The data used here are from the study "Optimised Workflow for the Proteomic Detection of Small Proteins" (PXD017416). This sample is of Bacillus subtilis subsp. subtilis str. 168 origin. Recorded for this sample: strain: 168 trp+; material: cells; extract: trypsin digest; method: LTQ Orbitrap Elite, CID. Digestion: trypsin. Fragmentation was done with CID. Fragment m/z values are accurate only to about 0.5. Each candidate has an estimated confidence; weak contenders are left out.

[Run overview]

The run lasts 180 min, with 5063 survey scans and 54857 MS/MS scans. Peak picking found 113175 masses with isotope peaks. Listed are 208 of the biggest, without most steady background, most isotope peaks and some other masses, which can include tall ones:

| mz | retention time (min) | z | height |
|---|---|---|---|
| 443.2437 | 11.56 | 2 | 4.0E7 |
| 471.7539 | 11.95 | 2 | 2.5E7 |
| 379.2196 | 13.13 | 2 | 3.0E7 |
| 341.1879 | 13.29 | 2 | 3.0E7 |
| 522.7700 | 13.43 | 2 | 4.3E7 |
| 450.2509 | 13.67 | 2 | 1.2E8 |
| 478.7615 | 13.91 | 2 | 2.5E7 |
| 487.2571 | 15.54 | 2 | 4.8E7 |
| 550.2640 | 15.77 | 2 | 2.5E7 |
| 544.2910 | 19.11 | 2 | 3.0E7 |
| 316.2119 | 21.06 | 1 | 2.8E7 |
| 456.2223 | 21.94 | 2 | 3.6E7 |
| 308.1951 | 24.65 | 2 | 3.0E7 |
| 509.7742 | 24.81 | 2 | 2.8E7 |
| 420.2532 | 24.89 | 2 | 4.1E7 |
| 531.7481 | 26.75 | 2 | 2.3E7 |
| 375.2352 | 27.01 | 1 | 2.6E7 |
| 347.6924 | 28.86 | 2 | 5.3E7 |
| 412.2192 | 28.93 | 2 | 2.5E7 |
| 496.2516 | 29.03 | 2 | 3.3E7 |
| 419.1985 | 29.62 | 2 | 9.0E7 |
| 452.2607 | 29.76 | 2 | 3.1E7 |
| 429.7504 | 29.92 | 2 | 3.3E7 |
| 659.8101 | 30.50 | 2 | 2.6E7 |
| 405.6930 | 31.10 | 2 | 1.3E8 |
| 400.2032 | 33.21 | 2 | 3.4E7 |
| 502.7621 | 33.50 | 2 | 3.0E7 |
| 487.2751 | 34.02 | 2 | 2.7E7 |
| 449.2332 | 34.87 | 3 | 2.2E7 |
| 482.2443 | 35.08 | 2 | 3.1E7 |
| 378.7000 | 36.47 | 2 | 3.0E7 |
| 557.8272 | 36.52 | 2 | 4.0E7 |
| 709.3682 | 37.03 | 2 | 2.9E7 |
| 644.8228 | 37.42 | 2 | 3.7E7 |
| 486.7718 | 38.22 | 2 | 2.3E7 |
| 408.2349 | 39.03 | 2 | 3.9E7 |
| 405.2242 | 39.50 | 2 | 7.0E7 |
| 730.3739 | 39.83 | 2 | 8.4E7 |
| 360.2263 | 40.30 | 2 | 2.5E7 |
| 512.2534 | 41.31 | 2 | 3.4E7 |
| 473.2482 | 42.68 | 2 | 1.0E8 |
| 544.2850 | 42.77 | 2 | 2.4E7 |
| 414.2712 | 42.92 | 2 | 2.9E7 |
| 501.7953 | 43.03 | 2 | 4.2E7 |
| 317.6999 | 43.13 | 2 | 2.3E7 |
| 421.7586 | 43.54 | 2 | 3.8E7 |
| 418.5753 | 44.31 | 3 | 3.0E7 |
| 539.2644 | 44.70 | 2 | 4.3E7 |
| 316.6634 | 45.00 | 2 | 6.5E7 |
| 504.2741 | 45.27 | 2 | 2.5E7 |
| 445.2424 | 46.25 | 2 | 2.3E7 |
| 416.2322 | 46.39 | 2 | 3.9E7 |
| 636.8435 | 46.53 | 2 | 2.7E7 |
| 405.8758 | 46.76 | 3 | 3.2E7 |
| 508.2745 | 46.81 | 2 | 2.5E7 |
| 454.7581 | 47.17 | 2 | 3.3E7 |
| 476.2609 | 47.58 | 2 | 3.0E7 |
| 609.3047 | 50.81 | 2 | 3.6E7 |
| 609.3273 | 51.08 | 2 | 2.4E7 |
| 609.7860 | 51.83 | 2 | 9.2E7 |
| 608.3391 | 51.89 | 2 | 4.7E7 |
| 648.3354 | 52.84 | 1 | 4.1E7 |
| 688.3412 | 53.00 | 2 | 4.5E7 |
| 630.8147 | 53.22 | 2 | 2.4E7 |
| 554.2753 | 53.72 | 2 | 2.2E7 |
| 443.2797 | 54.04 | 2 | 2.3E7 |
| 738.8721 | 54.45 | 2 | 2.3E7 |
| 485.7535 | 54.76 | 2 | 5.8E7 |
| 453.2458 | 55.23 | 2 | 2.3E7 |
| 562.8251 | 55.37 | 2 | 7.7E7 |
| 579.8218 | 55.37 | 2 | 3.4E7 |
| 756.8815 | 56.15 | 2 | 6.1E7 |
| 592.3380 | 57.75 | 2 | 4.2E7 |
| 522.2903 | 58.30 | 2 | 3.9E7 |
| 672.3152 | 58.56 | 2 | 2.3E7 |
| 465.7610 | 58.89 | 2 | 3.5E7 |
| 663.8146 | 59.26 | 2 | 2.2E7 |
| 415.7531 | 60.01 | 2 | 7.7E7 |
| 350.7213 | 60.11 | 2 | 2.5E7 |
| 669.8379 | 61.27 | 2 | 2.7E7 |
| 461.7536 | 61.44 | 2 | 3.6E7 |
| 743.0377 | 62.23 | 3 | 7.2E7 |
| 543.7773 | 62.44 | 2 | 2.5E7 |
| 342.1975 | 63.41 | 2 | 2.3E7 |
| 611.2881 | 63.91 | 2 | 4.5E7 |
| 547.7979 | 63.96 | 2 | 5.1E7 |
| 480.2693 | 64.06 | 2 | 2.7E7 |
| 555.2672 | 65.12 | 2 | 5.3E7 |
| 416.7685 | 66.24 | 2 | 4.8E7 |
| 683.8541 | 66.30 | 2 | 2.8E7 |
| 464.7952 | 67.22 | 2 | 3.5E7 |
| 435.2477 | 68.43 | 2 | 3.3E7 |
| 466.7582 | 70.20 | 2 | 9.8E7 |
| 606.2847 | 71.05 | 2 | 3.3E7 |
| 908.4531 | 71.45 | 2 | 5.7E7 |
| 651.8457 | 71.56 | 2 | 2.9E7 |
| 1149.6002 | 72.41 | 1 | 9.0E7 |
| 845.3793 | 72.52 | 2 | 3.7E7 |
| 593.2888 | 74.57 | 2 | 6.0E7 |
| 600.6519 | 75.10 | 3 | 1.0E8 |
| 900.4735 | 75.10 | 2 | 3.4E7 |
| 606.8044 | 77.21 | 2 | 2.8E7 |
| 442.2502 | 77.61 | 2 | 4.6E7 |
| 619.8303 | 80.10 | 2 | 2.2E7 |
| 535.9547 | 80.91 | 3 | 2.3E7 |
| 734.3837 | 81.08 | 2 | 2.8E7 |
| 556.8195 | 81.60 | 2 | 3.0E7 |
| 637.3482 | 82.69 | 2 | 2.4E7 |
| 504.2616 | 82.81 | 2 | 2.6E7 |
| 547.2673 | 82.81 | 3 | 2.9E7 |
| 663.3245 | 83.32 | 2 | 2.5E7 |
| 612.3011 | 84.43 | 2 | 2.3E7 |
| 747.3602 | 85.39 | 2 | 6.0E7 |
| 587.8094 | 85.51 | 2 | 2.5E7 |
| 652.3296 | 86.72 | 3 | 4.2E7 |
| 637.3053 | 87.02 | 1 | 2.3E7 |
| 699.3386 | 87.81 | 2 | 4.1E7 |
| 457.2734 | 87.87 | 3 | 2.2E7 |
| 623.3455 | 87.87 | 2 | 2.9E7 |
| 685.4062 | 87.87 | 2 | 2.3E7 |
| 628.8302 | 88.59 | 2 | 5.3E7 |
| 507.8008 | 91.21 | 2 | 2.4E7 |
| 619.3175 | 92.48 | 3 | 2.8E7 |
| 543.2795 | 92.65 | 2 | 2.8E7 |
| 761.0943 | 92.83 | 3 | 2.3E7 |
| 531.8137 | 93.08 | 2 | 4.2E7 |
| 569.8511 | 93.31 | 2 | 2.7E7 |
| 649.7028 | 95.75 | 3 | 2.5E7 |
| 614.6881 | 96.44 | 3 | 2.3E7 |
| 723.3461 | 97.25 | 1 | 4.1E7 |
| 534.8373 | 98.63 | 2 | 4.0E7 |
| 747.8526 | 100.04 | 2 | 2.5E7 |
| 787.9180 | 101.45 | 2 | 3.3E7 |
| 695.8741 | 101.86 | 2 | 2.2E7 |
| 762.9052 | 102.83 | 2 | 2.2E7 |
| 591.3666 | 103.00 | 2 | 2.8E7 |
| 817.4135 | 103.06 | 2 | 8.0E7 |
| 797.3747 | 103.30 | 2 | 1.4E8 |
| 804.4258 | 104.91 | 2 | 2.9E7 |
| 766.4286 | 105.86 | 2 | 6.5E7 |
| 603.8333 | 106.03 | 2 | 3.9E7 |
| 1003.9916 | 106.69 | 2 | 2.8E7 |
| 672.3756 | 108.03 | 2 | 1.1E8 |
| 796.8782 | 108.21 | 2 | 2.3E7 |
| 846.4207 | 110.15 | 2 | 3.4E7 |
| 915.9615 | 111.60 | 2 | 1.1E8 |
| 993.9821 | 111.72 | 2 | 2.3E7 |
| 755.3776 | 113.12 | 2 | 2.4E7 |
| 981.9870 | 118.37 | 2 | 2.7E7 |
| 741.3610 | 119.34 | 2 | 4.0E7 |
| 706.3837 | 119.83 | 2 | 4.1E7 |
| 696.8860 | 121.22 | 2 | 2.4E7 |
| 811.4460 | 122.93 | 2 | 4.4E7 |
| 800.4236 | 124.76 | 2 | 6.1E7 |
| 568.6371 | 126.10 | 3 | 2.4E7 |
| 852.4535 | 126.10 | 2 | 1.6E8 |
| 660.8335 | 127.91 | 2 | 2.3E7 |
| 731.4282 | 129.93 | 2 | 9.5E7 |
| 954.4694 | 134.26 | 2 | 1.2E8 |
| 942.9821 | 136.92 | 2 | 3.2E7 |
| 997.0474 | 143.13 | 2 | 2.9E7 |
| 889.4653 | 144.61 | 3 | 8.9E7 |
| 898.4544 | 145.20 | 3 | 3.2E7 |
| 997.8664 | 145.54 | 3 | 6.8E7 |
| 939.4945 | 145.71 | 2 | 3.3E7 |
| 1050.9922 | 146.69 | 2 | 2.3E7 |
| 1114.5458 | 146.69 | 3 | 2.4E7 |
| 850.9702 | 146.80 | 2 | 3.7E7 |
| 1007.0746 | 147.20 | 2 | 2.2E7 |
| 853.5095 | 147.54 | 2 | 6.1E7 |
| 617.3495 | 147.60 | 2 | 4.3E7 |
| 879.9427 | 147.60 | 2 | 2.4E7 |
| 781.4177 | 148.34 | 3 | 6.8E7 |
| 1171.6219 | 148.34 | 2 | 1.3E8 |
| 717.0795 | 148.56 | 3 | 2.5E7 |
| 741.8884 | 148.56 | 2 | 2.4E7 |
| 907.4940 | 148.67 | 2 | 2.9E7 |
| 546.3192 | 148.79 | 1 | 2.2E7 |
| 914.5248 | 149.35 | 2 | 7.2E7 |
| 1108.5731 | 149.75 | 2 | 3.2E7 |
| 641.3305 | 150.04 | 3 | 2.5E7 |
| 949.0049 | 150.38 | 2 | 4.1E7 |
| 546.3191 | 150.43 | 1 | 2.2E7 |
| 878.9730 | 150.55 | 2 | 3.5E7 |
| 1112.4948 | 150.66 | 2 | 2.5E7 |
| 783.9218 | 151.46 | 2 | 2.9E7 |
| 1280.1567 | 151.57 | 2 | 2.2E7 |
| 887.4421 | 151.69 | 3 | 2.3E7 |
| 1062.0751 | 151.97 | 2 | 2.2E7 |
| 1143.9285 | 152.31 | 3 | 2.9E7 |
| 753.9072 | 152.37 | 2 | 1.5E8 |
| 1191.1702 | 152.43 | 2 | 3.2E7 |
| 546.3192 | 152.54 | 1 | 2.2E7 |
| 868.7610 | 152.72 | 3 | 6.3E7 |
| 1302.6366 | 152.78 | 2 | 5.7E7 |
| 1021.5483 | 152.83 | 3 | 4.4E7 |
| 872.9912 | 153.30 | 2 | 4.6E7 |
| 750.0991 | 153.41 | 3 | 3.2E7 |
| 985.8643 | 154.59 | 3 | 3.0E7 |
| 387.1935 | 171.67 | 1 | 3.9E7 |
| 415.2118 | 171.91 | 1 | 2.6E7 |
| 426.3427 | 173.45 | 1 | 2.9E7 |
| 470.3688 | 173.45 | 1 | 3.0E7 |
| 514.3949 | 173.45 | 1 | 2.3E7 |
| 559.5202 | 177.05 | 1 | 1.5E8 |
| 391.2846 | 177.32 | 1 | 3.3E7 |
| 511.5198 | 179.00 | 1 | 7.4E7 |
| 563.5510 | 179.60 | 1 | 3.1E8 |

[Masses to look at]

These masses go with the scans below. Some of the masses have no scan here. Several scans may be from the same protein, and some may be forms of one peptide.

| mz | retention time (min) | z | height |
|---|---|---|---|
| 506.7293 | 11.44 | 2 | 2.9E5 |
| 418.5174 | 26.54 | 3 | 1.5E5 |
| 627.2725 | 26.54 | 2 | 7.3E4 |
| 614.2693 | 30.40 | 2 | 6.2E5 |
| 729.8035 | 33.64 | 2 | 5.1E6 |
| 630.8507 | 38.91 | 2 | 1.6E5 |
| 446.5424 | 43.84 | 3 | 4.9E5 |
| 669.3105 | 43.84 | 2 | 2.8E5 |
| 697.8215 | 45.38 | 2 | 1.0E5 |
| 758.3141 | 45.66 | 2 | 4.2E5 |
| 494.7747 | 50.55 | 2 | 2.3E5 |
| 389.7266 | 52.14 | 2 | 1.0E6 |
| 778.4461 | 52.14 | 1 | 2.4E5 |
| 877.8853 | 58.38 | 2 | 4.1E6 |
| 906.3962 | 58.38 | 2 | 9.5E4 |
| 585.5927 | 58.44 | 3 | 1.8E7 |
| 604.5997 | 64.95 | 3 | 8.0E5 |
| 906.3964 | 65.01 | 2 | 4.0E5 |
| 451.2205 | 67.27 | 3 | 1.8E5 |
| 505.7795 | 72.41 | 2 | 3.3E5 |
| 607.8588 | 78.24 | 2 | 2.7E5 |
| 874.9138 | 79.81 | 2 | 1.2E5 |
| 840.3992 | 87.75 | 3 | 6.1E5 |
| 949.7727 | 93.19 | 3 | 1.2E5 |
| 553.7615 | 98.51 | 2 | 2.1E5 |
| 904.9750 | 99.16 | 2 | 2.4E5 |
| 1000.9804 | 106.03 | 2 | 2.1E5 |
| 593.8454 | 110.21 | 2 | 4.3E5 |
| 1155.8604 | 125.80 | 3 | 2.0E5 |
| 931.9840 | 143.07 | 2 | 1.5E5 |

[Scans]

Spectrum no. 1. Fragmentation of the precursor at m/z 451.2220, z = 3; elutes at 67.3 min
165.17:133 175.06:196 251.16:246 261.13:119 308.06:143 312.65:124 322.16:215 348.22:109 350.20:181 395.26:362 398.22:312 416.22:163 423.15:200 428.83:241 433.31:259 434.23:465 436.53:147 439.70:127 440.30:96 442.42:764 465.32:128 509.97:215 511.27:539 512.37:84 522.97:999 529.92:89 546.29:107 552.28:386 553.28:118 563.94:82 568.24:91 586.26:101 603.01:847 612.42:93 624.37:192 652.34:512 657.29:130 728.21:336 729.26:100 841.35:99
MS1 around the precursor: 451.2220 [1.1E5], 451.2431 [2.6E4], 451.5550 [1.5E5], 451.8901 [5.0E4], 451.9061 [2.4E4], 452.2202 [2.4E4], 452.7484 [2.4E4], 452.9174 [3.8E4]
Peptide matches:
1. FC[Carbamidomethyl]DYAAILHNK	0.99
Source protein: Putative ABC transporter ATP-binding protein AlbC (albC, P71009)
Peak identities: 261.13 is y2; 308.06 is b2; 312.65 is y5^2+; 348.22 is y6^2+; 395.26 is a3; 398.22 is y3; 423.15 is b3; 465.32 is y8^2+; 511.27 is y4; 512.37 is y4 isotope; 522.97 is y9^2+; 546.29 is b9^2+; 568.24 is b4-18; 586.26 is b4; 603.01 is y10^2+; 624.37 is y5; 657.29 is b5; 728.21 is b6; 729.26 is b6 isotope; 841.35 is b7

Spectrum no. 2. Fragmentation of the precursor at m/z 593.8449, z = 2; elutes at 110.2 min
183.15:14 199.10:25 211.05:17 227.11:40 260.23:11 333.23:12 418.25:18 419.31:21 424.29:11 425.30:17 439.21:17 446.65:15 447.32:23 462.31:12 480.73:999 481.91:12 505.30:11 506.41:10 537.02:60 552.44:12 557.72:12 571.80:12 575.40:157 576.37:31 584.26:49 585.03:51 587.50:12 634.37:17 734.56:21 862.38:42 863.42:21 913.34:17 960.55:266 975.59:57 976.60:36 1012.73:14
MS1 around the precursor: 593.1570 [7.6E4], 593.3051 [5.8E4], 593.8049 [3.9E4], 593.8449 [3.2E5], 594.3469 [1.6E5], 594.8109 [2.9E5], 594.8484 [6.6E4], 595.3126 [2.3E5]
Peptide matches:
1. ILPEFEALVR	0.99
Source protein: Bacilliredoxin reductase Bdr (bdr, P50736)
Peak identities: 199.10 is a2; 227.11 is b2; 480.73 is y8^2+; 585.03 is precursor-18^2+; 734.56 is y6; 960.55 is y8

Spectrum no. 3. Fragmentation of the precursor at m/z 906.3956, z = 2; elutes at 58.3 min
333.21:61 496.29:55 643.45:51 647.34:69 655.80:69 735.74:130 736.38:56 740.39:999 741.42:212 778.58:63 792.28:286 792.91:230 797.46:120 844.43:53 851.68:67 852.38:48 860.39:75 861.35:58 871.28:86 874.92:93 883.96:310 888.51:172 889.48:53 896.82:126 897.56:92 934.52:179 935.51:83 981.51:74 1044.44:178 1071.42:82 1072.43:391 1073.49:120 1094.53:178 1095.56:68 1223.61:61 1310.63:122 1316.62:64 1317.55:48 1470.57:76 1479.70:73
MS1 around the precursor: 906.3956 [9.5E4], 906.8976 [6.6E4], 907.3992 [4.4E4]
Peptide matches:
1. VEIC[Carbamidomethyl]SEC[Carbamidomethyl]H[Carbamidomethyl]PFYTGR	0.75
Source protein: Large ribosomal subunit protein bL31 (rpmE, Q03223), if the peptide is right
Peak identities: 333.21 is y3; 496.29 is y4; 643.45 is y5; 655.80 is y10^2+; 735.74 is y11^2+; 740.39 is y6; 741.42 is y6 isotope; 792.28 is y12^2+; 860.39 is b7-18; 897.56 is precursor-18^2+; 934.52 is y7; 935.51 is y7 isotope; 1044.44 is a8; 1072.43 is b8; 1073.49 is b8 isotope; 1094.53 is y8; 1095.56 is y8 isotope; 1223.61 is y9; 1310.63 is y10; 1316.62 is b10; 1317.55 is b10 isotope; 1470.57 is y11; 1479.70 is b11

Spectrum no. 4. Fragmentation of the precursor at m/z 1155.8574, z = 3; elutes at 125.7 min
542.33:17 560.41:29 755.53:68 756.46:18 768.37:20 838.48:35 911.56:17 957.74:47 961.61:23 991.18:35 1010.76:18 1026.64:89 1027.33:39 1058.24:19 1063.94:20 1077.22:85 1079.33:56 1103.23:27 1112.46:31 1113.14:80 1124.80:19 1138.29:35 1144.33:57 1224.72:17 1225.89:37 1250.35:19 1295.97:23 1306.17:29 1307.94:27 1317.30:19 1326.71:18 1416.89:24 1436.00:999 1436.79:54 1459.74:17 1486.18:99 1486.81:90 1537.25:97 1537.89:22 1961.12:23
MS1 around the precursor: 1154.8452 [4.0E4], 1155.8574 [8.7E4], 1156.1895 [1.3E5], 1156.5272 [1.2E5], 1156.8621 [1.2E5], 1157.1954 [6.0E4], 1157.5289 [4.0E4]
Peptide matches:
1. ETYTTPYC[Carbamidomethyl]IIATGYYDHPNYMGVPGEDLPK	0.90
Source protein: Bacilliredoxin reductase Bdr (bdr, P50736)
Peak identities: 755.53 is y7; 756.46 is y7 isotope; 838.48 is b7-18; 911.56 is y9; 957.74 is y25^3+; 991.18 is y26^3+; 1026.64 is y18^2+; 1077.22 is y19^2+; 1079.33 is y28^3+; 1225.89 is y22^2+; 1416.89 is y13; 1436.00 is y25^2+; 1486.18 is y26^2+

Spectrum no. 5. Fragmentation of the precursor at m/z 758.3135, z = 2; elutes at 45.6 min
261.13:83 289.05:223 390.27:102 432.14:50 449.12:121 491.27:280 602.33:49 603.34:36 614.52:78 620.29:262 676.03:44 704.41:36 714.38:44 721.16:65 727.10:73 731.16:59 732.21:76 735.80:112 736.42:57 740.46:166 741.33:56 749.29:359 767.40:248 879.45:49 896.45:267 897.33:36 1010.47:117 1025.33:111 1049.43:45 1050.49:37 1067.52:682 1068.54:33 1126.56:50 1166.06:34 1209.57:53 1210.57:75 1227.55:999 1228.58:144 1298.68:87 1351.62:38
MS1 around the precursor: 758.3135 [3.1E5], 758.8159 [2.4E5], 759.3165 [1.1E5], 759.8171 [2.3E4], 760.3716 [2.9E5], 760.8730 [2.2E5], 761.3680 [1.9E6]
Peptide matches:
1. [Carbamidomethyl]-C[Carbamidomethyl]AC[Carbamidomethyl]GNEFETGSVK	0.90
Source protein: Large ribosomal subunit protein bL31 (rpmE, Q03223)
Peak identities: 261.13 is a2; 289.05 is b2; 390.27 is y4; 432.14 is b3-17; 449.12 is b3; 491.27 is y5; 614.52 is y11^2+; 620.29 is y6 or b5; 721.16 is a6; 731.16 is b6-18; 732.21 is b6-17; 749.29 is precursor-18^2+; 767.40 is y7; 879.45 is y8-17; 896.45 is y8; 897.33 is y8 isotope; 1010.47 is y9; 1025.33 is b8; 1049.43 is y10-18; 1067.52 is y10; 1068.54 is y10 isotope; 1126.56 is b9; 1209.57 is y11-18; 1210.57 is y11-17; 1227.55 is y11; 1228.58 is y11 isotope; 1298.68 is y12; 1351.62 is b12-18

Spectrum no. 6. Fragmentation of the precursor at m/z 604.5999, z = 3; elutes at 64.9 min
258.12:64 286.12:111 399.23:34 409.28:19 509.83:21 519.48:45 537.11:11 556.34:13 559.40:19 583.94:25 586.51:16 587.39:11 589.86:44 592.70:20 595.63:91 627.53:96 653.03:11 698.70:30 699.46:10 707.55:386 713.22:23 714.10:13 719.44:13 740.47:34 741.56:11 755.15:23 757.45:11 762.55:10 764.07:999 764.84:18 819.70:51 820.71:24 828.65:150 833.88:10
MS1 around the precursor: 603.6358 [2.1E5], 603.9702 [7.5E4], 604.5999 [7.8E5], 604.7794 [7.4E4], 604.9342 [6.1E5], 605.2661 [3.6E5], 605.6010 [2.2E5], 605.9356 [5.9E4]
Peptide matches:
1. [Carbamidomethyl]-VEIC[Carbamidomethyl]SEC[Carbamidomethyl]HPFYTGR	0.85
Source protein: Large ribosomal subunit protein bL31 (rpmE, Q03223)
Peak identities: 258.12 is a2; 286.12 is b2; 399.23 is b3; 509.83 is y12^3+; 519.48 is y8^2+; 583.94 is y9^2+; 627.53 is y10^2+; 707.55 is y11^2+; 764.07 is y12^2+; 828.65 is y13^2+

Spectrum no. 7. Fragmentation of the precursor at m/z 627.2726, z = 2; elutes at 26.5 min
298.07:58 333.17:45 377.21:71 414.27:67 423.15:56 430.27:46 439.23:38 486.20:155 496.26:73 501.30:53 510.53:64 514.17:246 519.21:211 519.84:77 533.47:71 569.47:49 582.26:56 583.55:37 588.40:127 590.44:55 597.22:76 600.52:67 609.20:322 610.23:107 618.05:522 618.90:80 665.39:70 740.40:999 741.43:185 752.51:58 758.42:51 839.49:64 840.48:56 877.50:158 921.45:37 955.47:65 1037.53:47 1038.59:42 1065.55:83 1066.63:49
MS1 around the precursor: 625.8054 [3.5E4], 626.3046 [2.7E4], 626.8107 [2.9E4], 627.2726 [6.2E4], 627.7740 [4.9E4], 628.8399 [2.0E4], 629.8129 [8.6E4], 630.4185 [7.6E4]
Peptide matches:
1. SEC[Carbamidomethyl]HPFYTGR	0.99
Source protein: Large ribosomal subunit protein bL31 (rpmE, Q03223)
Peak identities: 333.17 is y3; 377.21 is b3; 439.23 is y7^2+; 486.20 is a4; 514.17 is b4; 519.21 is y8^2+; 618.05 is precursor-18^2+; 740.40 is y6; 741.43 is y6 isotope; 758.42 is b6; 877.50 is y7; 921.45 is b7; 1037.53 is y8

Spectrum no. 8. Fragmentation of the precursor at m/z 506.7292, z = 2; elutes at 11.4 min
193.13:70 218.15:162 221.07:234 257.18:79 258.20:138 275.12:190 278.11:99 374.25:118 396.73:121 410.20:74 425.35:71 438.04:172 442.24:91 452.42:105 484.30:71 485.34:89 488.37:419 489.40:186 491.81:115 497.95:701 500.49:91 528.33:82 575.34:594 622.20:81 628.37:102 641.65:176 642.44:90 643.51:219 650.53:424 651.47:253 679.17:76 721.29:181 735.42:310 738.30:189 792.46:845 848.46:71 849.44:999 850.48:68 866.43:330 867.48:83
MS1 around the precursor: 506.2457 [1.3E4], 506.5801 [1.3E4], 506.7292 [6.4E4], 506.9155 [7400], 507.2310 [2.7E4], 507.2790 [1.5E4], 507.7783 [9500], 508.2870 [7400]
Peptide matches:
1. YGGC[Carbamidomethyl]SNVQK	0.99
Source protein: Pyruvate dehydrogenase inhibitor (pdhI, Q45063)
Peak identities: 193.13 is a2; 221.07 is b2; 257.18 is y2-18; 258.20 is y2-17; 275.12 is y2; 278.11 is b3; 374.25 is y3; 396.73 is y7^2+; 410.20 is a4; 425.35 is y8^2+; 438.04 is b4; 488.37 is y4; 489.40 is y4 isotope; 497.95 is precursor-18^2+; 575.34 is y5; 622.20 is b6-17; 721.29 is b7-17; 735.42 is y6; 738.30 is b7; 792.46 is y7; 848.46 is b8-18; 849.44 is y8; 850.48 is y8 isotope; 866.43 is b8; 867.48 is b8 isotope

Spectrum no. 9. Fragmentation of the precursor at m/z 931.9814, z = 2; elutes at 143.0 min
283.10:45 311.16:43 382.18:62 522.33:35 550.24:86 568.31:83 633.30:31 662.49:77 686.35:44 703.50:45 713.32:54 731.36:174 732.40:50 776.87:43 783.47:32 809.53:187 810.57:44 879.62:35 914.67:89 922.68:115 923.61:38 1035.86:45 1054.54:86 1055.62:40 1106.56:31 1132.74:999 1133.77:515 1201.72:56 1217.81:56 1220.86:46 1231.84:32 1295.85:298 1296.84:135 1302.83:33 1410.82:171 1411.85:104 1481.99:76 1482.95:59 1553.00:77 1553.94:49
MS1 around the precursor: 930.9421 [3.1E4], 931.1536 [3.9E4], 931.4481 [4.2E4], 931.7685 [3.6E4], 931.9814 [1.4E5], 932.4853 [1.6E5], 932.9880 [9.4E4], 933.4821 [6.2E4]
Peptide matches:
1. YFAADYPLLFTEITAK	0.99
Source protein: Putative ABC transporter ATP-binding protein AlbC (albC, P71009)
Peak identities: 283.10 is a2; 311.16 is b2; 382.18 is b3; 550.24 is b5-18; 568.31 is b5; 662.49 is y6; 703.50 is a6; 713.32 is b6-18; 731.36 is b6; 732.40 is b6 isotope; 809.53 is y7; 922.68 is y8; 1054.54 is b9; 1055.62 is b9 isotope; 1132.74 is y10; 1133.77 is y10 isotope; 1201.72 is b10; 1295.85 is y11; 1296.84 is y11 isotope; 1302.83 is b11; 1410.82 is y12; 1411.85 is y12 isotope; 1481.99 is y13; 1482.95 is y13 isotope; 1553.00 is y14; 1553.94 is y14 isotope

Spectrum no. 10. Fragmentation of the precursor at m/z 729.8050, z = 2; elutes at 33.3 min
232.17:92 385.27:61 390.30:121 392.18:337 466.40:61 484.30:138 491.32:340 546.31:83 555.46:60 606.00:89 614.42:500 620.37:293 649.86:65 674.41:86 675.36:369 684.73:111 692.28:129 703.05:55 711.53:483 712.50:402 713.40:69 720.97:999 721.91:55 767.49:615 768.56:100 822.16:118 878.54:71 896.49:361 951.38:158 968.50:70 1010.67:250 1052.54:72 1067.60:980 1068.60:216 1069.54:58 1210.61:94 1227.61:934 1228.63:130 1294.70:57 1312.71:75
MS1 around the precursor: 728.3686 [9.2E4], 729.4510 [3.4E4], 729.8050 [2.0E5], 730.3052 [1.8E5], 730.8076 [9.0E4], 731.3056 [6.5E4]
Against scan 5, the neutral mass is about 57.02 Da lighter. Recurring here: scan 5's y4, y5, y7, y8, y9, y10, y11 and y11^2+. Moved by the same mass: that scan's b2 to 232.17, b3 to 392.18, b8 to 968.50.
Peptide matches:
1. C[Carbamidomethyl]AC[Carbamidomethyl]GNEFETGSVK	0.99
Source protein: Large ribosomal subunit protein bL31 (rpmE, Q03223)
Peak identities: 232.17 is b2; 390.30 is y4; 392.18 is b3; 491.32 is y5; 546.31 is b5-17; 614.42 is y11^2+; 620.37 is y6; 649.86 is y12^2+; 674.41 is b6-18; 692.28 is b6; 720.97 is precursor-18^2+; 767.49 is y7; 768.56 is y7 isotope; 878.54 is y8-18; 896.49 is y8; 951.38 is b8-17; 968.50 is b8; 1010.67 is y9; 1052.54 is b9-17; 1067.60 is y10; 1068.60 is y10 isotope; 1210.61 is y11-17; 1227.61 is y11; 1228.63 is y11 isotope; 1294.70 is b12-18; 1312.71 is b12

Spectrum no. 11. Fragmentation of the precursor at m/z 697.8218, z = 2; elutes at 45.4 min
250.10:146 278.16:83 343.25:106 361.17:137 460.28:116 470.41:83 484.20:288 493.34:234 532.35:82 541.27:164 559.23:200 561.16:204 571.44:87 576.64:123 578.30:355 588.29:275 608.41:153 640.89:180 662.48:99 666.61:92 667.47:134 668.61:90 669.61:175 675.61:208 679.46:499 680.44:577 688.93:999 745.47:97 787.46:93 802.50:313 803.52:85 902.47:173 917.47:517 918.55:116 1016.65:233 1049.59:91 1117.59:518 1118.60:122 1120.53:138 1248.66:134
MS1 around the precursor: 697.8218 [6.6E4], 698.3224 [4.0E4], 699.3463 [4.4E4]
Peptide matches:
1. [Carbamidomethyl]-GYTVDGHDFAQK	0.50
Source protein: UDP-N-acetylmuramoyl-L-alanyl-D-glutamate--2,6-diaminopimelate ligase (murE, Q03523), if the peptide is right
Peak identities: 250.10 is a2; 278.16 is b2; 361.17 is b3-18; 460.28 is b4-18; 493.34 is y4; 608.41 is y5; 640.89 is y11^2+; 688.93 is precursor-18^2+; 745.47 is y6; 787.46 is b7; 802.50 is y7; 803.52 is y7 isotope; 902.47 is b8; 917.47 is y8; 918.55 is y8 isotope; 1016.65 is y9; 1049.59 is b9; 1117.59 is y10; 1118.60 is y10 isotope; 1120.53 is b10; 1248.66 is b11

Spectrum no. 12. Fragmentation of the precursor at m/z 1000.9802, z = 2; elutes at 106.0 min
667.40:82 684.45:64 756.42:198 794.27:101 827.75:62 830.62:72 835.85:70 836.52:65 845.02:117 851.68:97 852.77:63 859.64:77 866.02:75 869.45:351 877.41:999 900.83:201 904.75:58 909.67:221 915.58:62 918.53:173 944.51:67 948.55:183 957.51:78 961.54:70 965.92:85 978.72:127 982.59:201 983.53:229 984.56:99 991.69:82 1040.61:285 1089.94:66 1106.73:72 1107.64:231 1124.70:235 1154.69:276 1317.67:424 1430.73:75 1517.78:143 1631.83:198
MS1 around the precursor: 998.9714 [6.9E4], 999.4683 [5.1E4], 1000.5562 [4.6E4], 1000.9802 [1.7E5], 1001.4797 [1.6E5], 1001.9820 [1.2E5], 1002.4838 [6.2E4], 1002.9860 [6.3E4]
Peptide matches:
1. GNVVNSIYNYPTHQTFF	0.99
Source protein: Bacilliredoxin reductase Bdr (bdr, P50736)
Peak identities: 667.40 is b7-17; 684.45 is b7; 830.62 is b8-17; 845.02 is b15^2+; 859.64 is y7-18; 866.02 is y14^2+; 877.41 is y7; 915.58 is y15^2+; 918.53 is b16^2+; 944.51 is b9-17; 961.54 is b9; 1040.61 is y8; 1106.73 is b10-18; 1107.64 is b10-17; 1124.70 is b10; 1154.69 is y9; 1317.67 is y10; 1430.73 is y11; 1517.78 is y12; 1631.83 is y13

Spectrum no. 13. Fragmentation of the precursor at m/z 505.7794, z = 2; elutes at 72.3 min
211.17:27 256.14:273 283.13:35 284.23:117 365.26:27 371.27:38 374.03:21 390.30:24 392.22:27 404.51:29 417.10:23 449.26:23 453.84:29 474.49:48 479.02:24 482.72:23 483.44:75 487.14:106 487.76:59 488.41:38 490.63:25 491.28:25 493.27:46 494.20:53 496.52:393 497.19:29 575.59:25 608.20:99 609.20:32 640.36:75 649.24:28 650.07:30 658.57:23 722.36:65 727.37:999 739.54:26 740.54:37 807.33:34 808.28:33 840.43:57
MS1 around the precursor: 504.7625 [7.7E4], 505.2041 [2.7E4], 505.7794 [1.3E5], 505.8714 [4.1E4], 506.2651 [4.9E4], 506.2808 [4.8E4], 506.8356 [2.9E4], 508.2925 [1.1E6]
Peptide matches: unassigned

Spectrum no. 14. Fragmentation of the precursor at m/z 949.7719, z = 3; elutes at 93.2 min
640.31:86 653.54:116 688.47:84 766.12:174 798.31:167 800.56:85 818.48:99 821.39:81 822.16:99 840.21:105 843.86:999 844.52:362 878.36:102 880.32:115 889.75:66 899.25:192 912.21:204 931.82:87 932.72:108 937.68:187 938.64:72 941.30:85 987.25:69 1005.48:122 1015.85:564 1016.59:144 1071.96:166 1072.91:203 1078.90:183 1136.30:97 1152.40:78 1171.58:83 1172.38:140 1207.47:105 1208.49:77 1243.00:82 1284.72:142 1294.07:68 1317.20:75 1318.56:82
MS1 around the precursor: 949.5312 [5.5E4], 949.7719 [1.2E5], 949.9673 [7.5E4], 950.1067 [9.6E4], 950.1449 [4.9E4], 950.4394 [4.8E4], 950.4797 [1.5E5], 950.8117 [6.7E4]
Peptide matches: unidentified

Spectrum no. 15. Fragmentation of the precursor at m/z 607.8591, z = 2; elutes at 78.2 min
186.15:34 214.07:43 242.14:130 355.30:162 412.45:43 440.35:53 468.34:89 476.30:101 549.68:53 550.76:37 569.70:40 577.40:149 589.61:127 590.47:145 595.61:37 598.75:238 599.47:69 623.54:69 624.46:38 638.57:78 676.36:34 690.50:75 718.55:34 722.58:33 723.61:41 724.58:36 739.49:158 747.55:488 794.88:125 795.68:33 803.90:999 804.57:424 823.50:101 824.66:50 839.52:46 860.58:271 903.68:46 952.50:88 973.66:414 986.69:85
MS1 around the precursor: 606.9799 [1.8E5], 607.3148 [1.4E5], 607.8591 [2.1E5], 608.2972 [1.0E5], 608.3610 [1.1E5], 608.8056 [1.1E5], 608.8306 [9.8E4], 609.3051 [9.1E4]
Peptide matches:
1. LQLIGITGTNGK	0.99
Source protein: UDP-N-acetylmuramoyl-L-alanyl-D-glutamate--2,6-diaminopimelate ligase (murE, Q03523)
Peak identities: 186.15 is y2-18; 242.14 is b2; 355.30 is b3; 440.35 is a4; 468.34 is b4; 476.30 is y5; 577.40 is y6; 598.75 is precursor-18^2+; 638.57 is b6; 690.50 is y7; 722.58 is b7-17; 739.49 is b7; 747.55 is y8; 860.58 is y9; 973.66 is y10

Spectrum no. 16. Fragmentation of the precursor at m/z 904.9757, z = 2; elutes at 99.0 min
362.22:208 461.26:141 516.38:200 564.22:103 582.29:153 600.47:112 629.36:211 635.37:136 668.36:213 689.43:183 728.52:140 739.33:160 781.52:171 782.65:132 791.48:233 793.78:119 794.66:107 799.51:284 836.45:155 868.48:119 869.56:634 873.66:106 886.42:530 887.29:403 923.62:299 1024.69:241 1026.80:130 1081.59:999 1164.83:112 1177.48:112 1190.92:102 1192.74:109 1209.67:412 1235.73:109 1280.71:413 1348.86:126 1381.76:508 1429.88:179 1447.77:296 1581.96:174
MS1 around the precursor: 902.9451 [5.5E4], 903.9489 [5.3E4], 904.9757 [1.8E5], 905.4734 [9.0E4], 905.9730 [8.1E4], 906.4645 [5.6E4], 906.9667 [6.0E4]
Peptide matches:
1. NISITAQGTSFDLVTNK	0.99
Source protein: UDP-N-acetylmuramoyl-L-alanyl-D-glutamate--2,6-diaminopimelate ligase (murE, Q03523)
Peak identities: 362.22 is y3; 461.26 is y4; 582.29 is b6-18; 600.47 is b6; 689.43 is y6; 728.52 is b7; 791.48 is y15^2+; 836.45 is y7; 868.48 is b9-18; 869.56 is b9-17; 886.42 is b9; 923.62 is y8; 1024.69 is y9; 1081.59 is y10; 1209.67 is y11; 1235.73 is b12; 1280.71 is y12; 1348.86 is b13; 1381.76 is y13; 1447.77 is b14; 1581.96 is y15

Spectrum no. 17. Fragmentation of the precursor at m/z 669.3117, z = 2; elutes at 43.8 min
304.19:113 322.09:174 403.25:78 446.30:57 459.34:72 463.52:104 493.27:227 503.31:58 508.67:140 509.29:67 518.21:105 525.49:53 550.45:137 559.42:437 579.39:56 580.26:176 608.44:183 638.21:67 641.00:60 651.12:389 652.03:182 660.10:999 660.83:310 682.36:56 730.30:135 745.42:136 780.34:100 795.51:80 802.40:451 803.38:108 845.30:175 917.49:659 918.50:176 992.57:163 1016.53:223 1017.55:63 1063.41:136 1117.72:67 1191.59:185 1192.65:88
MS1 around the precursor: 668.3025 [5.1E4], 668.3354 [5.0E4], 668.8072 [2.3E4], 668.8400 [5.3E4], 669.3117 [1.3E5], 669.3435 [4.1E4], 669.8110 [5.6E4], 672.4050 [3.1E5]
Peptide matches:
1. GYTVDGHDFAQK	0.99
Source protein: UDP-N-acetylmuramoyl-L-alanyl-D-glutamate--2,6-diaminopimelate ligase (murE, Q03523)
Peak identities: 304.19 is b3-18; 322.09 is b3; 403.25 is b4-18; 459.34 is y8^2+; 493.27 is y4; 508.67 is y9^2+; 518.21 is b5-18; 550.45 is y10-18^2+; 559.42 is y10^2+; 608.44 is y5; 641.00 is y11^2+; 660.10 is precursor-18^2+; 730.30 is b7; 745.42 is y6; 802.40 is y7; 803.38 is y7 isotope; 845.30 is b8; 917.49 is y8; 918.50 is y8 isotope; 992.57 is b9; 1016.53 is y9; 1017.55 is y9 isotope; 1063.41 is b10; 1117.72 is y10; 1191.59 is b11; 1192.65 is b11 isotope

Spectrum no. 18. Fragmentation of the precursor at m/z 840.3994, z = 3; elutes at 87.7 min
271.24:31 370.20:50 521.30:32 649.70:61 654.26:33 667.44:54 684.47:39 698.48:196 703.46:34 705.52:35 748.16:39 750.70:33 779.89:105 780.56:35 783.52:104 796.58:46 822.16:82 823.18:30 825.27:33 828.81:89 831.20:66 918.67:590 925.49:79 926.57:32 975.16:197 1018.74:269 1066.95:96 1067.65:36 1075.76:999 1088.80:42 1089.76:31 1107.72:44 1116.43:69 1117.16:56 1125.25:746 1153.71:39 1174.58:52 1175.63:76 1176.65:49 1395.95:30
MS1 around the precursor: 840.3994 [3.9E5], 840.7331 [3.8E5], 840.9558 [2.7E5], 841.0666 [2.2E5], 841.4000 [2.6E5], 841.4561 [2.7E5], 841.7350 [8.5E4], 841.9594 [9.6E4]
Peptide matches:
1. GNVVNSIYNYPTHQTFFSSSEK	0.99
Source protein: Bacilliredoxin reductase Bdr (bdr, P50736)
Peak identities: 271.24 is b3; 370.20 is b4; 649.70 is y11^2+; 698.48 is y12^2+; 779.89 is y13^2+; 783.52 is y20^3+; 828.81 is y14-17^2+; 831.20 is y7; 918.67 is b16^2+ or y15^2+; 975.16 is y16^2+; 1018.74 is y17^2+; 1066.95 is y18-17^2+ or y18-18^2+; 1075.76 is y18^2+; 1125.25 is y19^2+; 1174.58 is y20^2+

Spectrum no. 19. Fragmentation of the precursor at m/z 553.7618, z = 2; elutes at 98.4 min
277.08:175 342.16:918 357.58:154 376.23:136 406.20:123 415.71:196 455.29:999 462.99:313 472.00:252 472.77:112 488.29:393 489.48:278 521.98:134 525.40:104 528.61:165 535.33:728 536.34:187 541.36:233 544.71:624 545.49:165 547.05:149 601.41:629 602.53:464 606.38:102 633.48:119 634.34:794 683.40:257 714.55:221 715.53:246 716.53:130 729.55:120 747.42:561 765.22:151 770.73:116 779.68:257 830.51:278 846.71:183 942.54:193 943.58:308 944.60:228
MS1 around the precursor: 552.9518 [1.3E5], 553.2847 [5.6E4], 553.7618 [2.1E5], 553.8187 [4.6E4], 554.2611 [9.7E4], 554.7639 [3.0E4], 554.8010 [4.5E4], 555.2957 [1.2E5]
Peptide matches:
1. EFFEVIGHE	0.85
Source protein: Putative ABC transporter ATP-binding protein AlbC (albC, P71009)
Peak identities: 277.08 is b2; 342.16 is y3; 406.20 is b3-18; 415.71 is y7^2+; 455.29 is y4; 535.33 is b4-18; 544.71 is precursor-18^2+; 634.34 is b5-18; 683.40 is y6; 747.42 is b6-18; 830.51 is y7

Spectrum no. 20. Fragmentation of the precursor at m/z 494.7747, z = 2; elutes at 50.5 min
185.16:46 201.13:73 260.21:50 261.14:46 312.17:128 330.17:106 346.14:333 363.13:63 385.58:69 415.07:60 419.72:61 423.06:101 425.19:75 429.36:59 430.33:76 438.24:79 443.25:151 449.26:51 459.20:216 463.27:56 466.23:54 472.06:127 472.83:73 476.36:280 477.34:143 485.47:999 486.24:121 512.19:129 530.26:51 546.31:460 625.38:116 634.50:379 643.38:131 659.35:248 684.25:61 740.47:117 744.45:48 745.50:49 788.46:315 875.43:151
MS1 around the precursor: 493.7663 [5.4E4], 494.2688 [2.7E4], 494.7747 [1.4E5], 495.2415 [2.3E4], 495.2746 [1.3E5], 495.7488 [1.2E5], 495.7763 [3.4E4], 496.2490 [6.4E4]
Peptide matches:
1. ISELSLGNR	0.99
Source protein: Putative ABC transporter ATP-binding protein AlbC (albC, P71009)
Peak identities: 201.13 is b2; 312.17 is b3-18; 330.17 is b3; 346.14 is y3; 425.19 is b4-18; 438.24 is y8^2+; 443.25 is b4; 459.20 is y4; 485.47 is precursor-18^2+; 512.19 is b5-18; 530.26 is b5; 546.31 is y5; 625.38 is b6-18; 643.38 is b6; 659.35 is y6; 788.46 is y7; 875.43 is y8

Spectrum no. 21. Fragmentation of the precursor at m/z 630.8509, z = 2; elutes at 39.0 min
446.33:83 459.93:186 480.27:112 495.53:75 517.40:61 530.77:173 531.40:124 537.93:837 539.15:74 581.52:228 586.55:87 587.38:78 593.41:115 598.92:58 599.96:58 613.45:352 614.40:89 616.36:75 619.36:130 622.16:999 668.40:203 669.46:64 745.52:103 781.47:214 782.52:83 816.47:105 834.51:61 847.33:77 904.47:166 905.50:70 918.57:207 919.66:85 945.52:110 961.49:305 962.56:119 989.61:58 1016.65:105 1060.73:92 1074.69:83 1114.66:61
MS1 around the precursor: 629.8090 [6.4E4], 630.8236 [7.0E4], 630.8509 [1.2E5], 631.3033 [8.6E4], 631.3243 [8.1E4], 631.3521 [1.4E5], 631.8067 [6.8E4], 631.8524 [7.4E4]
Peptide matches:
1. VTAAHISTYGIK	0.99
Source protein: UDP-N-acetylmuramoyl-L-alanyl-D-glutamate--2,6-diaminopimelate ligase (murE, Q03523)
Peak identities: 459.93 is y8^2+; 480.27 is b5 or y4; 495.53 is y9^2+; 530.77 is y10^2+; 581.52 is y11^2+ or y5; 593.41 is b6; 622.16 is precursor-18^2+; 668.40 is y6; 669.46 is y6 isotope; 781.47 is y7 or b8; 918.57 is y8; 919.66 is y8 isotope; 989.61 is y9; 1060.73 is y10; 1114.66 is b11

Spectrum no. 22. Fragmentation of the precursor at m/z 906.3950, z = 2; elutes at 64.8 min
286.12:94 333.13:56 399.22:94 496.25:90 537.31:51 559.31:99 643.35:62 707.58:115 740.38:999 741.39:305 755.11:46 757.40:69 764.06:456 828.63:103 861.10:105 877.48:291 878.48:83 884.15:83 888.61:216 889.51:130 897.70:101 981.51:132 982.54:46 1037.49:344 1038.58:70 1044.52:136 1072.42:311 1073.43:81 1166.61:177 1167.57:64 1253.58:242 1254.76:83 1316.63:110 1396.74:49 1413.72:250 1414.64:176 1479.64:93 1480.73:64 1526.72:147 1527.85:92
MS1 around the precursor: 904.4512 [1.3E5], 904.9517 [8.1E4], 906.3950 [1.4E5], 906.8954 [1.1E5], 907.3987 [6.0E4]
Same neutral mass as scan 6, in a different charge state and at about the same time. Recurring here: that scan's b2, b3, y11^2+, y12^2+ and y13^2+.
Peptide matches:
1. [Carbamidomethyl]-VEIC[Carbamidomethyl]SEC[Carbamidomethyl]HPFYTGR	0.85
Source protein: Large ribosomal subunit protein bL31 (rpmE, Q03223)
Peak identities: 286.12 is b2; 333.13 is y3; 399.22 is b3; 496.25 is y4; 559.31 is b4; 643.35 is y5; 707.58 is y11^2+; 740.38 is y6; 741.39 is y6 isotope; 755.11 is y12-18^2+; 757.40 is b6-18; 764.06 is y12^2+; 828.63 is y13^2+; 877.48 is y7; 878.48 is y7 isotope; 897.70 is precursor-18^2+; 1037.49 is y8; 1038.58 is y8 isotope; 1072.42 is b8; 1073.43 is b8 isotope; 1166.61 is y9; 1167.57 is y9 isotope; 1253.58 is y10; 1254.76 is y10 isotope; 1316.63 is b10; 1396.74 is y11-17; 1413.72 is y11; 1414.64 is y11 isotope; 1479.64 is b11; 1480.73 is b11 isotope; 1526.72 is y12; 1527.85 is y12 isotope

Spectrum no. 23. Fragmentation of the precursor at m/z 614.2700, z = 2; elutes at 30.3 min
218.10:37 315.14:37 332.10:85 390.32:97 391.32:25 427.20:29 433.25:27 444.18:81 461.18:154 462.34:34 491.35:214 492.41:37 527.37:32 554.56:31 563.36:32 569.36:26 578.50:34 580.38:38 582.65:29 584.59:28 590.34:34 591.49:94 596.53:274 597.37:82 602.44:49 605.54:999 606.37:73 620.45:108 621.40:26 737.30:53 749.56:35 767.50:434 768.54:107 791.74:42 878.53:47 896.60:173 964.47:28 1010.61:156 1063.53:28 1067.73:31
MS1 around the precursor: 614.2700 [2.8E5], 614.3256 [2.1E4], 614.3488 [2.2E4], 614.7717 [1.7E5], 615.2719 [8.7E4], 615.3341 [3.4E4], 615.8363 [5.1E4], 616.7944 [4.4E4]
Against scan 10, this peptide measures about 231.07 Da lighter. Shared peaks include scan 10's y4, y5, y6, y7, y8 and y9. Moved by the same mass: scan 10's b6 to 461.18 (b4 here), b8 to 737.30 (b6 here).
Peptide matches:
1. C[Carbamidomethyl]GNEFETGSVK	0.99
Source protein: Large ribosomal subunit protein bL31 (rpmE, Q03223)
Peak identities: 218.10 is b2; 315.14 is b3-17; 332.10 is b3; 390.32 is y4; 391.32 is y4 isotope; 433.25 is a4; 444.18 is b4-17; 461.18 is b4; 462.34 is b4 isotope; 491.35 is y5; 492.41 is y5 isotope; 580.38 is a5; 590.34 is b5-18; 602.44 is y6-18; 605.54 is precursor-18^2+; 620.45 is y6; 621.40 is y6 isotope; 737.30 is b6; 749.56 is y7-18; 767.50 is y7; 768.54 is y7 isotope; 878.53 is y8-18; 896.60 is y8; 964.47 is b9-18; 1010.61 is y9; 1063.53 is b10-18

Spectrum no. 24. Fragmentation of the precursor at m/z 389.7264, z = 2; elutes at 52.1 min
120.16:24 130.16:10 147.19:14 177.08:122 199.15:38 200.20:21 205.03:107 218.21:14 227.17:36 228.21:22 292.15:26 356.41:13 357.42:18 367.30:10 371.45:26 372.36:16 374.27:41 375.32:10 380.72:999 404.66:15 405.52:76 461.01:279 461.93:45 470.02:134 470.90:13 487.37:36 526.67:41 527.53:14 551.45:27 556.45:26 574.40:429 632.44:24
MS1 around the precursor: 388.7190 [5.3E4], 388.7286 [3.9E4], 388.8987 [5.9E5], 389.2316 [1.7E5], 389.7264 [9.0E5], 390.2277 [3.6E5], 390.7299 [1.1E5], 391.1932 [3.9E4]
Peptide matches:
1. GFSLGVAK	0.99
Source protein: Pyruvate dehydrogenase inhibitor (pdhI, Q45063)
Peak identities: 120.16 is imm. F; 147.19 is y1; 177.08 is a2; 205.03 is b2; 218.21 is y2; 292.15 is b3; 374.27 is y4; 375.32 is y4 isotope; 380.72 is precursor-18^2+; 487.37 is y5; 556.45 is y6-18; 574.40 is y6; 632.44 is b7

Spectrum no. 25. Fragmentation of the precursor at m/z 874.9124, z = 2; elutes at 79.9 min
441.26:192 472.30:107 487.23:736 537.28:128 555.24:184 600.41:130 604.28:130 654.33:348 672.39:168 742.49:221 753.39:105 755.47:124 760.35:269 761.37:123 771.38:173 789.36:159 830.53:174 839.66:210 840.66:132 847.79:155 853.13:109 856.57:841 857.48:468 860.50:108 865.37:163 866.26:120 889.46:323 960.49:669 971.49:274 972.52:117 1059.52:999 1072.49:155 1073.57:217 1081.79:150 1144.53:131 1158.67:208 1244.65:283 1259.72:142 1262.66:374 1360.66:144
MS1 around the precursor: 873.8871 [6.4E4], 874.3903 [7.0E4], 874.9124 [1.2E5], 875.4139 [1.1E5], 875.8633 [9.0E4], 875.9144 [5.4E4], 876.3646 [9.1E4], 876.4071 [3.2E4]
Peptide matches:
1. EAGMTTVVAEC[Carbamidomethyl]LPDQK	0.99
Source protein: Zinc-transporting ATPase (zosA, O31688)
Peak identities: 472.30 is b5-18; 487.23 is y4; 600.41 is y5; 672.39 is b7-18; 760.35 is y6; 761.37 is y6 isotope; 771.38 is b8-18; 789.36 is b8; 860.50 is b9; 889.46 is y7; 960.49 is y8; 971.49 is b10-18; 972.52 is b10-18 isotope; 1059.52 is y9; 1158.67 is y10; 1244.65 is b12-18; 1259.72 is y11; 1262.66 is b12; 1360.66 is y12

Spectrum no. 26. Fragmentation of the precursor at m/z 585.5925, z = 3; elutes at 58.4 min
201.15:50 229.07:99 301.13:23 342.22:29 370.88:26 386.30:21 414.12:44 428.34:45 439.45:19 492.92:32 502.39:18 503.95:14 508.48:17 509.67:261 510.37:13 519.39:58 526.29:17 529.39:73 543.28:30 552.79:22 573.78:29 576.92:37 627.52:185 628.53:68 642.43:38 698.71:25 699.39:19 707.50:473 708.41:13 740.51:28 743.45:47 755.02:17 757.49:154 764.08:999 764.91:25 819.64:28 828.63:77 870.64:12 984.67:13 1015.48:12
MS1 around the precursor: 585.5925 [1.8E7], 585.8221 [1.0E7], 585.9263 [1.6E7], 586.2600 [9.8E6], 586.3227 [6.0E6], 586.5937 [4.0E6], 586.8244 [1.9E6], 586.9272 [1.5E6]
Relative to scan 22, this peptide measures about 57.02 Da lighter. The peaks in common include scan 22's y6, y11^2+, y12^2+ and y13^2+. Moved by the same mass: that scan's b2 to 229.07, b3 to 342.22, b8 to 1015.48.
Peptide matches:
1. VEIC[Carbamidomethyl]SEC[Carbamidomethyl]HPFYTGR	0.99
Source protein: Large ribosomal subunit protein bL31 (rpmE, Q03223)
Peak identities: 201.15 is a2; 229.07 is b2; 342.22 is b3; 370.88 is y6^2+; 509.67 is y12^3+; 519.39 is y8^2+; 552.79 is y13^3+; 627.52 is y10^2+; 707.50 is y11^2+; 740.51 is y6; 764.08 is y12^2+; 828.63 is y13^2+; 1015.48 is b8

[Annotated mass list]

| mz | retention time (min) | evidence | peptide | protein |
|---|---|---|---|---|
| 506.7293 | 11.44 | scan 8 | YGGC[Carbamidomethyl]SNVQK | pdhI |
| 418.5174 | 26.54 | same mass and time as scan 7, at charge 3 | SEC[Carbamidomethyl]HPFYTGR | rpmE |
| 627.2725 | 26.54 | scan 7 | SEC[Carbamidomethyl]HPFYTGR | rpmE |
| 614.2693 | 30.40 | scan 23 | C[Carbamidomethyl]GNEFETGSVK | rpmE |
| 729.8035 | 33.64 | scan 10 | C[Carbamidomethyl]AC[Carbamidomethyl]GNEFETGSVK | rpmE |
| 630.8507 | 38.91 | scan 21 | VTAAHISTYGIK | murE |
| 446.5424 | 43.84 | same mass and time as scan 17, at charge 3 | GYTVDGHDFAQK | murE |
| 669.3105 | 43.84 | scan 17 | GYTVDGHDFAQK | murE |
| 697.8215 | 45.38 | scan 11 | [Carbamidomethyl]-GYTVDGHDFAQK (only a guess) | murE, if the peptide is right |
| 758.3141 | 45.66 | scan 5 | [Carbamidomethyl]-C[Carbamidomethyl]AC[Carbamidomethyl]GNEFETGSVK | rpmE |
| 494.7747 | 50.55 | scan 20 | ISELSLGNR | albC |
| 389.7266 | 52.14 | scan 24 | GFSLGVAK | pdhI |
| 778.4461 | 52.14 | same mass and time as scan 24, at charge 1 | GFSLGVAK | pdhI |
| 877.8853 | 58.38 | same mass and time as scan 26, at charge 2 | VEIC[Carbamidomethyl]SEC[Carbamidomethyl]HPFYTGR | rpmE |
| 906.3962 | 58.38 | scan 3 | VEIC[Carbamidomethyl]SEC[Carbamidomethyl]H[Carbamidomethyl]PFYTGR (uncertain) | rpmE, if the peptide is right |
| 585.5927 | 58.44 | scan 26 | VEIC[Carbamidomethyl]SEC[Carbamidomethyl]HPFYTGR | rpmE |
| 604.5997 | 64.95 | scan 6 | [Carbamidomethyl]-VEIC[Carbamidomethyl]SEC[Carbamidomethyl]HPFYTGR | rpmE |
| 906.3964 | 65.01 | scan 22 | [Carbamidomethyl]-VEIC[Carbamidomethyl]SEC[Carbamidomethyl]HPFYTGR | rpmE |
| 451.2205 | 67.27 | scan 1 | FC[Carbamidomethyl]DYAAILHNK | albC |
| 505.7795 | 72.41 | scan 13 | unknown | - |
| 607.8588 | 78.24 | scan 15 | LQLIGITGTNGK | murE |
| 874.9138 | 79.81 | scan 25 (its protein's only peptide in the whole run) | EAGMTTVVAEC[Carbamidomethyl]LPDQK | zosA (rests on one peptide) |
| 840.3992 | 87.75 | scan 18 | GNVVNSIYNYPTHQTFFSSSEK | bdr |
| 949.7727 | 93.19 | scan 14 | unknown | - |
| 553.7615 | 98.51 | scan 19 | EFFEVIGHE | albC |
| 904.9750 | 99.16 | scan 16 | NISITAQGTSFDLVTNK | murE |
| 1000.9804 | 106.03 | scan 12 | GNVVNSIYNYPTHQTFF | bdr |
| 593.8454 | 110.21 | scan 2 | ILPEFEALVR | bdr |
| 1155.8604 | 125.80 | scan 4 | ETYTTPYC[Carbamidomethyl]IIATGYYDHPNYMGVPGEDLPK | bdr |
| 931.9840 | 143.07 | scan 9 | YFAADYPLLFTEITAK | albC |

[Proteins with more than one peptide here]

- Scans 1, 9, 19 and 20: 4 peptides of Putative ABC transporter ATP-binding protein AlbC (albC, P71009). These scans cover residues 85-100, 136-144, 204-214 and 231-239 of its 239 residues.
- Scans 2, 4, 12 and 18: 4 peptides of Bacilliredoxin reductase Bdr (bdr, P50736). These scans cover residues 35-56, 115-144 and 200-209 of its 324 residues.
- Scans 5, 6, 7, 10, 22, 23 and 26: 4 peptides of Large ribosomal subunit protein bL31 (rpmE, Q03223). These scans cover residues 16-28 and 33-46 of its 66 residues. Scan 3 may belong here too.
- Scans 8 and 24: 2 peptides of Pyruvate dehydrogenase inhibitor (pdhI, Q45063). These scans cover residues 31-47 of its 95 residues.
- Scans 15, 16, 17 and 21: 4 peptides of UDP-N-acetylmuramoyl-L-alanyl-D-glutamate--2,6-diaminopimelate ligase (murE, Q03523). These scans cover residues 45-56, 102-113, 252-263 and 272-288 of its 494 residues. Scan 11 may belong here too.